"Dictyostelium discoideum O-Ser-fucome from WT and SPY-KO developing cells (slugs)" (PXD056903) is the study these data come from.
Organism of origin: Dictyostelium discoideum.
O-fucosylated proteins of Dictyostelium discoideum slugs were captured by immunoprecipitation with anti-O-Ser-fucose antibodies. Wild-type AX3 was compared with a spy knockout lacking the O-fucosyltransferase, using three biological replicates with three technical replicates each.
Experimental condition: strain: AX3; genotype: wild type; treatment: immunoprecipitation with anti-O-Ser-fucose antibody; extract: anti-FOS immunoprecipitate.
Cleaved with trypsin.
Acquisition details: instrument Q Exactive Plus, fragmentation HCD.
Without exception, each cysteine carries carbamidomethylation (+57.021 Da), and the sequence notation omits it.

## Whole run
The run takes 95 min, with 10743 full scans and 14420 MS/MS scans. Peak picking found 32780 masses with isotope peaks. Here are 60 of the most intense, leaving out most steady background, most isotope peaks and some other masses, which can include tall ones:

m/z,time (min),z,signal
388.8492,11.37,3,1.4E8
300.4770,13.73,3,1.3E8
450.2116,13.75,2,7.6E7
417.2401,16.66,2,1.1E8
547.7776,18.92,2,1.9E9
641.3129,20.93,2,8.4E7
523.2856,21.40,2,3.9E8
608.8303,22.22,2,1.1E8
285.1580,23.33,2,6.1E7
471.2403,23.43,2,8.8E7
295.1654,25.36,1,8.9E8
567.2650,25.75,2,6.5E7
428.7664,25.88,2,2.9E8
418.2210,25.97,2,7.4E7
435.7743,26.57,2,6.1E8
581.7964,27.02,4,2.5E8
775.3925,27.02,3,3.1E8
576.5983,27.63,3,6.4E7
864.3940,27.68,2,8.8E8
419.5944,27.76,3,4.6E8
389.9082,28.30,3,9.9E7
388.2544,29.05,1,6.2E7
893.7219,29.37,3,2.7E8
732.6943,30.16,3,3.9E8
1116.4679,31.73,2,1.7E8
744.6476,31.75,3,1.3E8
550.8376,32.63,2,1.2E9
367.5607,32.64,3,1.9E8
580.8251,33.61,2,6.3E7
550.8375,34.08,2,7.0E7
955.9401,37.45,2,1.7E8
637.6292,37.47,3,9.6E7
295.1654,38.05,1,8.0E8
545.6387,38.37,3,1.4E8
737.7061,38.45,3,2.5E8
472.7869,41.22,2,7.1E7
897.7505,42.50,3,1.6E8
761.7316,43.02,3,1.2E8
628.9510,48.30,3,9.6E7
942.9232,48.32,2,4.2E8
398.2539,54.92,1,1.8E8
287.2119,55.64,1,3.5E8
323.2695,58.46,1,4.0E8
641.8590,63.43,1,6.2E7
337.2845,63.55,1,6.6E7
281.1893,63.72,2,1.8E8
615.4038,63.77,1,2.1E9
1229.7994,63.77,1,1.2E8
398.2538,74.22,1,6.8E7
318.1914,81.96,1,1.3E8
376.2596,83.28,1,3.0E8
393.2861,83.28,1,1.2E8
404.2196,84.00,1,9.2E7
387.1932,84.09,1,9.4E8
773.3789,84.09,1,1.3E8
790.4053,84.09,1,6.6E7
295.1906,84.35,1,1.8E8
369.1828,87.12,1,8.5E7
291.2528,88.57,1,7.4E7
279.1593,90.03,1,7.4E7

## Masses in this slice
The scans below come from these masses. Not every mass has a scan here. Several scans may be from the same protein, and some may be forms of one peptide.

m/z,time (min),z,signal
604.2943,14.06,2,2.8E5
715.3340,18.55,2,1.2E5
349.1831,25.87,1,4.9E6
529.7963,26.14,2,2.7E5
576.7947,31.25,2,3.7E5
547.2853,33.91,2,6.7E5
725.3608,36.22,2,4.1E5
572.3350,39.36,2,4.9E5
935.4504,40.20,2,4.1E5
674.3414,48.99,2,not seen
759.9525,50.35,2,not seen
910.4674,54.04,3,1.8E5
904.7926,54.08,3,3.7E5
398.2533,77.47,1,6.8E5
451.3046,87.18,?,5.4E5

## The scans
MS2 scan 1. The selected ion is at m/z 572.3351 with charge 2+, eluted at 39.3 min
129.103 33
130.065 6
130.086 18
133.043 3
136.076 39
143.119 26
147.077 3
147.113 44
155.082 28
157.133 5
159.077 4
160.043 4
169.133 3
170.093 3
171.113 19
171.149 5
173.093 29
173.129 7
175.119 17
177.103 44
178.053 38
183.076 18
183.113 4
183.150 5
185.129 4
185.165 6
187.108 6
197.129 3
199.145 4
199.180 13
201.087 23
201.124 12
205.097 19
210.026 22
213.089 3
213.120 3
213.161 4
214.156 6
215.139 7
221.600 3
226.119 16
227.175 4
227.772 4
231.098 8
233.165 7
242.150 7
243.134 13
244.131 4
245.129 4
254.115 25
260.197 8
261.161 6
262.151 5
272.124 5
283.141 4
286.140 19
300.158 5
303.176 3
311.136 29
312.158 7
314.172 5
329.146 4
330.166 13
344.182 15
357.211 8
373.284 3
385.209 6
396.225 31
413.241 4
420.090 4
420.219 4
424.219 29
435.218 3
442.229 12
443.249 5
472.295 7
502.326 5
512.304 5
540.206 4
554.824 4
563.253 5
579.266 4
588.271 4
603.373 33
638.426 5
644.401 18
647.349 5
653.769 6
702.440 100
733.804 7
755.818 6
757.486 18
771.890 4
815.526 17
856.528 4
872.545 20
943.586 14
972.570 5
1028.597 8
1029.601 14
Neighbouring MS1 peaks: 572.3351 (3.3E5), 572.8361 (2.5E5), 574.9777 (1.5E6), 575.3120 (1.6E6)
Assignments:
y1-H2O	129.103
y1-NH3	130.086
y1	147.113
a2	173.093
b2-H2O	183.076
b2	201.087
int AGI	242.150
a3	244.131
b3-H2O	254.115
y2	260.197
b3	272.124
b4-H2O	311.136
int VTE-H2O	312.158
b4	329.146
int VTE	330.166
int TEL	344.182
y3	373.284
b5-H2O	424.219
b5	442.229
int IVTE	443.249
y9 2+	472.295
y4	502.326
y5	603.373
y6	702.440
y7	815.526
y8	872.545
y9	943.586
Peptide candidates:
  EAAGIVTELIK: 99%
From: RuvB-like helicase (rvb1, Q54C28)
Likely also present: IGDVLEAVVVK, 2+, precursor 571.35. Ions: b2 171.113, b3 286.140, b4 385.209, y6 644.401, y7 757.486, y10 1028.597

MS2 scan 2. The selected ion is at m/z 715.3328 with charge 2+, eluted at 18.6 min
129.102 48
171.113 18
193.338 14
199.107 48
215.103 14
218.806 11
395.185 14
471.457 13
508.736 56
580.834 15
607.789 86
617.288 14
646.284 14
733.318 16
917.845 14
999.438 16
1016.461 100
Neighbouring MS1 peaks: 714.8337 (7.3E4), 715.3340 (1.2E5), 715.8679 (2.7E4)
Assignments:
y1-H2O	129.102
int PT-CO	171.113
int PT	199.107
b2	215.103
b4-H2O	395.185
y9 2+	508.736
y11 2+	607.789
y6	733.318
y9-NH3	999.438
y9	1016.461
Peptide candidates:
  VDPTPSVEDNNNK as its M+1 isotope: 80%
From: RanBD1 domain-containing protein (DDB_G0278271, Q54YE9), if the peptide is right

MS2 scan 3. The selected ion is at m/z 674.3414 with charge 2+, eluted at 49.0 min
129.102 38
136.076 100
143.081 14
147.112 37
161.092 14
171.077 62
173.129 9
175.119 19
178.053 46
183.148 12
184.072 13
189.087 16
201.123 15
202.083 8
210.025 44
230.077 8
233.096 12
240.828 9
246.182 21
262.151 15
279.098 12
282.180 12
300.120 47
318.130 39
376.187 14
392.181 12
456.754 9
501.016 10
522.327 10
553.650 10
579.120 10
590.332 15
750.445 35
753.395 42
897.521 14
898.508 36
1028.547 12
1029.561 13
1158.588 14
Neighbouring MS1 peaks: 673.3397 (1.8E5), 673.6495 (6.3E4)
Assignments:
y1-H2O	129.102
immonium Y	136.076
y1	147.112
a2	161.092
b2-H2O	171.077
b2	189.087
y2	246.182
int DY	279.098
b3-H2O	300.120
b3	318.130
int FLD	376.187
int LDY	392.181
y4	522.327
y6	750.445
y7	897.521
y8	1028.547
Peptide candidates:
  STEMFLDYLVK as its M+2 isotope: 99%
From: Transcription factor CBF/NF-Y/archaeal histone domain-containing protein (DDB_G0272740, Q7KWN0)

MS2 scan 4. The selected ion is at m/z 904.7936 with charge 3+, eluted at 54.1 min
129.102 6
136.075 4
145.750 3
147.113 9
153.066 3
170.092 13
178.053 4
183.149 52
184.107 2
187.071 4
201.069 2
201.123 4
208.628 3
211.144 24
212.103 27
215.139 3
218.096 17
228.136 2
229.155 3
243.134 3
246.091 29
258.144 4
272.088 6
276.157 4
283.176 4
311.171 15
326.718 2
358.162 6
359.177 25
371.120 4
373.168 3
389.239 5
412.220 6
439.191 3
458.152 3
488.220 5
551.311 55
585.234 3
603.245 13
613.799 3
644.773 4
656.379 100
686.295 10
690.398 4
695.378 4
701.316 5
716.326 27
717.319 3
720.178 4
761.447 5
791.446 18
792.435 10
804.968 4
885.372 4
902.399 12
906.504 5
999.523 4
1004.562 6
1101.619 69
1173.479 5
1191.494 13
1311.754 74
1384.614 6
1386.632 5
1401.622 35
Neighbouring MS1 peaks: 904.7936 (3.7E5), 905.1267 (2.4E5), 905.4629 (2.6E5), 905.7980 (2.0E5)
Assignments:
y1-H2O	129.102
y1	147.113
int PI-CO	183.149
int PN-CO	184.107
int GE	187.071
int VT	201.123
int PI	211.144
int PN	212.103
int TI	215.139
a2	218.096
int IE	243.134
b2	246.091
y2-H2O	258.144
y2	276.157
int PNV	311.171
int IED	358.162
b3	359.177
y3	389.239
int PNVT	412.220
b4	488.220
y10 2+	551.311
b5-H2O	585.234
b5	603.245
y12 2+	656.379
y6	690.398
b6	716.326
y14 2+	761.447
y7	791.446
y15 2+	804.968
b8-NH3	885.372
b8	902.399
y9	1004.562
y10	1101.619
b11-H2O	1173.479
b11	1191.494
y12	1311.754
b13-NH3	1384.614
b13	1401.622
Peptide candidates:
  NMIEDIGESDSPIPLPNVTSTILEK: 99%
From: SCF ubiquitin ligase complex protein SKP1a (fpaA, P52285)

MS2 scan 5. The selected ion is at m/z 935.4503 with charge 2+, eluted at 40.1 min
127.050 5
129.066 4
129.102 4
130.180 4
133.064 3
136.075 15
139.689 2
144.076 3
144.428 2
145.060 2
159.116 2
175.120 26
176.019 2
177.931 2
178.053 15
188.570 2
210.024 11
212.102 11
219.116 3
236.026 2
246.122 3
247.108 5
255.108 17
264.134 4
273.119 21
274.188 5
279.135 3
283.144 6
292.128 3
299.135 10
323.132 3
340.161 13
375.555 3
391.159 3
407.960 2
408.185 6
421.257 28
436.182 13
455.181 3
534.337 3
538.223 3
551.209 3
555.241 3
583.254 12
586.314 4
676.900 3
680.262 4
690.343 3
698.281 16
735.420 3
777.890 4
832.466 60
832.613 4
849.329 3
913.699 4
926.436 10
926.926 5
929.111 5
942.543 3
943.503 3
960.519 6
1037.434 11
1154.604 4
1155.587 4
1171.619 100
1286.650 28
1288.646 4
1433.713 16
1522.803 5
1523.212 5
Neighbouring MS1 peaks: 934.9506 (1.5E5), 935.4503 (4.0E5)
Assignments:
b2-H2O	127.050
immonium Y	136.075
b2	145.060
y1	175.120
int PN	212.102
b3-H2O	255.108
int QY-CO	264.134
b3	273.119
y2	274.188
int QY	292.128
int PNS	299.135
int PNQ	340.161
a4	408.185
y3	421.257
b4	436.182
y4	534.337
b5	583.254
y10 2+	586.314
b6-H2O	680.262
b6	698.281
y6	735.420
y7	832.466
precursor-NH3 2+	926.436
y8-NH3	943.503
y8	960.519
b9	1037.434
y10-NH3	1154.604
y10	1171.619
y11	1286.650
y12	1433.713
Peptide candidates:
  GSQYFDPNQPNSIFVR as its M+1 isotope: 99%
From: WD40 repeat-containing protein (rae1, Q54QH0)

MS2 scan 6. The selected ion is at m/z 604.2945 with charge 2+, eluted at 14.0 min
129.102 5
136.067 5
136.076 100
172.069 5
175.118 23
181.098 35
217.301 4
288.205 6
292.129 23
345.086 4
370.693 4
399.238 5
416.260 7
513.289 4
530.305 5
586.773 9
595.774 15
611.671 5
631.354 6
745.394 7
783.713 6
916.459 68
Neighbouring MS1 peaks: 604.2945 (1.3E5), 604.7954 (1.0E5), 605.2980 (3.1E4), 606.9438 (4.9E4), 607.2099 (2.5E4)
Assignments:
immonium Y	136.076
y1	175.118
y2	288.205
b2	292.129
y3-NH3	399.238
y3	416.260
y4	530.305
precursor-NH3 2+	595.774
y5	631.354
y6	745.394
y8	916.459
Peptide candidates:
  YQGNNTNQIR: 99%
From: Uncharacterized protein (DDB_G0281279, Q54U48)

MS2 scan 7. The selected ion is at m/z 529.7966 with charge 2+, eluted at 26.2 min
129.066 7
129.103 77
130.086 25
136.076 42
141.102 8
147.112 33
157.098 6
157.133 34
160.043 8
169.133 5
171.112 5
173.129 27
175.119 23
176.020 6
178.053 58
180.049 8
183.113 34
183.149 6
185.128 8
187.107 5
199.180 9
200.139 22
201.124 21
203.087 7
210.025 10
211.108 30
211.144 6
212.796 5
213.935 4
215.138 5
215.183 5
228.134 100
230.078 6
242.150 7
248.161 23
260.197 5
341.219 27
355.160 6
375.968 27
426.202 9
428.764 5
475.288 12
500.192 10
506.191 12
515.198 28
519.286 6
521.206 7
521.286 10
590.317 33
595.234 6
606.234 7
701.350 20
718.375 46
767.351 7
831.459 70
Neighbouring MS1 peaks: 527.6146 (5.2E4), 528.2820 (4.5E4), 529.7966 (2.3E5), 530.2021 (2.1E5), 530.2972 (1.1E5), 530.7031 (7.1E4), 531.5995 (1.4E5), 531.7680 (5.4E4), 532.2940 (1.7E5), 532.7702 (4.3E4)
Assignments:
y1-H2O	129.103
y1-NH3	130.086
y1	147.112
a2	200.139
b2-NH3	211.108
int IT	215.138
b2	228.134
int DN	230.078
int IQ	242.150
y2	248.161
b3	341.219
y4	475.288
precursor-NH3 2+	521.286
y5	590.317
y6-NH3	701.350
y6	718.375
y7	831.459
Peptide candidates:
  LNIQDNITK: 95%
From: Dynamin-like protein B (dlpB, Q54MH8)

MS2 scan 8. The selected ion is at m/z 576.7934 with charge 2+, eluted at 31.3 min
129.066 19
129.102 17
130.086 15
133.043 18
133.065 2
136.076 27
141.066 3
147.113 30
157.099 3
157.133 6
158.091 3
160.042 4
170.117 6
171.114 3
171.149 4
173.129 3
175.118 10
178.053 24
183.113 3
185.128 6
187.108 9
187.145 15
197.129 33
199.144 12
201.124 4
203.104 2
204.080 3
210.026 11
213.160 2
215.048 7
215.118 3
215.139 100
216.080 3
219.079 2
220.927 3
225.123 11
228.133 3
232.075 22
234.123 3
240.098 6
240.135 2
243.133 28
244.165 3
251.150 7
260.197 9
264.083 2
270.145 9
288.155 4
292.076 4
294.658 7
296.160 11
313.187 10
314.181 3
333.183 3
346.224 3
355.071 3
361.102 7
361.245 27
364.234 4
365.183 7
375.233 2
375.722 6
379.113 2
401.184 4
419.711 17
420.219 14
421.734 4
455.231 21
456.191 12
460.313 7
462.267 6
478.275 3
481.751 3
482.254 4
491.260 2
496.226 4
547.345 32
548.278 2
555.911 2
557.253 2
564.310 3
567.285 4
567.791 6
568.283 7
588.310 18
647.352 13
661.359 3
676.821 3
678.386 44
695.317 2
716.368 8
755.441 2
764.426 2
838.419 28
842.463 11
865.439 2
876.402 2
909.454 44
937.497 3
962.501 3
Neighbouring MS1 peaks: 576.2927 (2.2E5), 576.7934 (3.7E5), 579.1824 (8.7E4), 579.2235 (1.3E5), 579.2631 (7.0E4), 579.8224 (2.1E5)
Assignments:
y1-H2O	129.102
y1-NH3	130.086
immonium C(cam)	133.043
y1	147.113
int IA-CO	157.133
int VT-CO	173.129
int VT-H2O	183.113
int IA	185.128
int SV	187.108
int VT	201.124
int AC-CO	204.080
a2	215.139
int MS	219.079
b2-H2O	225.123
int AC	232.075
b2	243.133
y2	260.197
int CM-CO	264.083
int SVT-H2O	270.145
int SVT	288.155
int CM	292.076
b3-H2O	296.160
int CMS-H2O	361.102
y3	361.245
int CMS	379.113
y7 2+	419.711
y8 2+	455.231
b4-H2O	456.191
y4	460.313
y5	547.345
precursor-H2O 2+	567.285
precursor-H2O 2+ isotope	567.791
y6-NH3	661.359
y6	678.386
y7	838.419
y8	909.454
Peptide candidates:
  EIACMSVTIK as its M+1 isotope: 99%
From: SCF ubiquitin ligase complex protein SKP1a (fpaA, P52285) (or a close relative)

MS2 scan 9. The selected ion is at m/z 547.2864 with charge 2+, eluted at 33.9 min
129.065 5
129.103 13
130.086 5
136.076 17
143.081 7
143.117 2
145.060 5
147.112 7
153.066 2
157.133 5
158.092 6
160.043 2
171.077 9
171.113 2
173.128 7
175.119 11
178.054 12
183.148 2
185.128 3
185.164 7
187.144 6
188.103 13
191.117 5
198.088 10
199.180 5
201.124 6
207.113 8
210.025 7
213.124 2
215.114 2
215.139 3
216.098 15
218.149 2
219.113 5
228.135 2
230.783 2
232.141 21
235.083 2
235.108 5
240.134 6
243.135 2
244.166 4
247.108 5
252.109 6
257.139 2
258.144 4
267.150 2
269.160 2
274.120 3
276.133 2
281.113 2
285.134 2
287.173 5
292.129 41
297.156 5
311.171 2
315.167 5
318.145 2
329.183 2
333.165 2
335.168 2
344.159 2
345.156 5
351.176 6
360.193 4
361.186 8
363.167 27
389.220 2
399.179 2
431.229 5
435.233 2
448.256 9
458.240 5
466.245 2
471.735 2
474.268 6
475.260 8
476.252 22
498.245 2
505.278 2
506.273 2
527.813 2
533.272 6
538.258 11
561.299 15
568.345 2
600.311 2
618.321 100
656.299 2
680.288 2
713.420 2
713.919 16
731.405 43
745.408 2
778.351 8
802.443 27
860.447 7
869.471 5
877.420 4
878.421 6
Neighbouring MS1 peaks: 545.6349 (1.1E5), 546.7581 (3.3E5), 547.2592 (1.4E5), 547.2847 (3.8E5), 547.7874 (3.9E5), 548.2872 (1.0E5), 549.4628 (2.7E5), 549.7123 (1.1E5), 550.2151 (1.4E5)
Assignments:
int LG-CO	143.117
b2	145.060
int AL-CO	157.133
y1-NH3	158.092
int LG	171.113
int SI-CO	173.128
y1	175.119
int AL	185.128
int FA-CO	191.117
int SI	201.124
y2-NH3	215.114
int IE-CO	215.139
int FA	219.113
y2	232.141
int LGS-H2O	240.134
int IE	243.135
int LGS	258.144
b3-H2O	274.120
int GFA	276.133
b3	292.129
int ALGS	329.183
y3-NH3	344.159
b4-H2O	345.156
y3	361.186
b4	363.167
int GFAL	389.220
a5	448.256
b5-H2O	458.240
y4	474.268
y9 2+	475.260
b5	476.252
a6	505.278
b6	533.272
y5	561.299
y6-H2O	600.311
y6	618.321
y7	731.405
y8	802.443
Peptide candidates:
  SGFALGSIEGR: 99%
From: WD40 repeat-containing protein (rae1, Q54QH0)

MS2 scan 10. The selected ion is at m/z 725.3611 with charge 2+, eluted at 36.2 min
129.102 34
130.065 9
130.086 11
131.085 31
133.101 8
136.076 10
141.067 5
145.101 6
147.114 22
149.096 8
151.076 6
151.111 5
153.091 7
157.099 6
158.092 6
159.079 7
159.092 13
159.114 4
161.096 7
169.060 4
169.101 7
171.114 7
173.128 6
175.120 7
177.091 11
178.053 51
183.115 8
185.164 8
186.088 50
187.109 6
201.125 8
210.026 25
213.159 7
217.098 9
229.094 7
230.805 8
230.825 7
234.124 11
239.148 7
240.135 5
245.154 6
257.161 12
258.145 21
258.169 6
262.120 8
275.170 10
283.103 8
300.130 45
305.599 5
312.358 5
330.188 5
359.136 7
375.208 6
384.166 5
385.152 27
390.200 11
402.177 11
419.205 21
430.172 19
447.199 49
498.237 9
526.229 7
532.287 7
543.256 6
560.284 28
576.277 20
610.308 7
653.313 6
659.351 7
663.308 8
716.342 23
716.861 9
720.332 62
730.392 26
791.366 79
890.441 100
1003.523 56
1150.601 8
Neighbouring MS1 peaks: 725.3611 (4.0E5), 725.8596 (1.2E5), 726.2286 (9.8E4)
Assignments:
y1-H2O	129.102
y1-NH3	130.086
y1	147.114
a2	158.092
immonium W	159.092
b2-NH3	169.060
int VA	171.114
int IV-CO	185.164
b2	186.088
int IV	213.159
int NN	229.094
int NF-CO	234.124
y2-H2O	257.161
y2-NH3	258.145
int NF	262.120
y2	275.170
b3-NH3	283.103
b3	300.130
y3	390.200
int AGSW	402.177
a4	419.205
b4-NH3	430.172
b4	447.199
a5	532.287
b5-NH3	543.256
b5	560.284
y4	576.277
b6	659.351
y5	663.308
y6	720.332
b7	730.392
y7	791.366
y8	890.441
y9	1003.523
y10	1150.601
Peptide candidates:
  ANNFIVAGSWDQK: 99%
From: WD40 repeat-containing protein (rae1, Q54QH0)

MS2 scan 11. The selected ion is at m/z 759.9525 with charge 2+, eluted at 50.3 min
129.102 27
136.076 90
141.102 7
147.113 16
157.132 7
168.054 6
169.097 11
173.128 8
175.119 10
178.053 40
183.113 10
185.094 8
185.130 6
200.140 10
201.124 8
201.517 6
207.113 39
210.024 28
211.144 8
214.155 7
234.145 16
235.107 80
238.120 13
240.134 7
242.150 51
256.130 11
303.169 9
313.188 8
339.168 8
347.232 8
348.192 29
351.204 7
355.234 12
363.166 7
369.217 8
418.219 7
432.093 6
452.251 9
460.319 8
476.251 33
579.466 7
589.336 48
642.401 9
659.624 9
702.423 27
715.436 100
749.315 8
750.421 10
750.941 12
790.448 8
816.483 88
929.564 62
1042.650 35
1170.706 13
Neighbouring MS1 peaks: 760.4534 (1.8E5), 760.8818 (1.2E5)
Assignments:
y1-H2O	129.102
immonium Y	136.076
int PA-CO	141.102
y1	147.113
int AI-CO	157.132
int PA	169.097
int SI-CO	173.128
int SI-H2O	183.113
int AI	185.130
int SI	201.124
a2	207.113
int IQ-CO	214.155
y2	234.145
b2	235.107
int PAS-H2O	238.120
int IQ	242.150
int PAS	256.130
int AIQ	313.188
y3	347.232
b3	348.192
int IQL	355.234
int PASI	369.217
y4	460.319
b4	476.251
b5	589.336
y12 2+	642.401
b6	702.423
y7	715.436
precursor-NH3 2+	750.941
y8	816.483
y9	929.564
y10	1042.650
y11	1170.706
Peptide candidates:
  YAIQLLTPASILSK as its M+1 isotope: 99%
From: RuvB-like helicase (rvb1, Q54C28)

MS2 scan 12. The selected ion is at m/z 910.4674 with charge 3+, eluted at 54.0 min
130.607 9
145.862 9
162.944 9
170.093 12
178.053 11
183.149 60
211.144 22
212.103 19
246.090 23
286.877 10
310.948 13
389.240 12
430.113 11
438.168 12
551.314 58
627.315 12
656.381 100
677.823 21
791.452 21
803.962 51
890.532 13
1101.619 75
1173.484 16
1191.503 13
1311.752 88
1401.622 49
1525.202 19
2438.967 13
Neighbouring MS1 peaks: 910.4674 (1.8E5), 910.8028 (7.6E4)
Assignments:
int IP-CO	183.149
int IP	211.144
int PN	212.103
b2	246.090
y3	389.240
y10 2+	551.314
y12 2+	656.381
y7	791.452
y15-H2O 2+	803.962
y8	890.532
y10	1101.619
b11-H2O	1173.484
y12	1311.752
Peptide candidates:
  NMIEDIGESDSP(ox)IPLPNVTSTILEK as its M+1 isotope: 50%
  NM(ox)IEDIGESDSPIPLPNVTSTILEK as its M+1 isotope: 35%
The doubt is over which residue is modified.
From: SCF ubiquitin ligase complex protein SKP1a (fpaA, P52285)

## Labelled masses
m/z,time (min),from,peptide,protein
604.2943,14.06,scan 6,YQGNNTNQIR,Uncharacterized protein (Q54U48)
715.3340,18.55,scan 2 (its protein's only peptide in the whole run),VDPTPSVEDNNNK as its M+1 isotope (uncertain),"RanBD1 domain-containing protein (Q54YE9), if the peptide is right (rests on one peptide)"
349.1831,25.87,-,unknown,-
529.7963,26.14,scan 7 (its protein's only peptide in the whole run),LNIQDNITK,dlpB (rests on one peptide)
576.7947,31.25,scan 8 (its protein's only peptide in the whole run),EIACMSVTIK as its M+1 isotope,fpaA (or a close relative) (rests on one peptide)
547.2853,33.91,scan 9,SGFALGSIEGR,rae1
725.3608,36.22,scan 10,ANNFIVAGSWDQK,rae1
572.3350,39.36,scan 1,EAAGIVTELIK,rvb1
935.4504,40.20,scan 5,GSQYFDPNQPNSIFVR as its M+1 isotope,rae1
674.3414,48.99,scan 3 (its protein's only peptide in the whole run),STEMFLDYLVK as its M+2 isotope,Transcription factor CBF/NF-Y/archaeal histone domain-containing protein (Q7KWN0) (rests on one peptide)
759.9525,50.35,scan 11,YAIQLLTPASILSK as its M+1 isotope,rvb1
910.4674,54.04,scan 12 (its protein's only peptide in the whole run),NMIEDIGESDSP(ox)IPLPNVTSTILEK as its M+1 isotope (site uncertain),fpaA (rests on one peptide)
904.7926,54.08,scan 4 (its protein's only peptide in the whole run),NMIEDIGESDSPIPLPNVTSTILEK,fpaA (rests on one peptide)
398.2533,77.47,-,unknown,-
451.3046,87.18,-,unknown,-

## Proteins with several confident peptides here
- Scans 1 and 11: 2 peptides of RuvB-like helicase (rvb1, Q54C28). These scans cover residues 113-123 and 472-485 of its 523 residues.
- Scans 4, 8 and 12: 2 peptides of SCF ubiquitin ligase complex protein SKP1a (fpaA, P52285). These scans cover residues 19-53 of its 162 residues. 1 of the peptides could also come from a close relative.
- Scans 5, 9 and 10: 3 peptides of WD40 repeat-containing protein (rae1, Q54QH0). These scans cover residues 33-45, 206-216 and 311-326 of its 342 residues.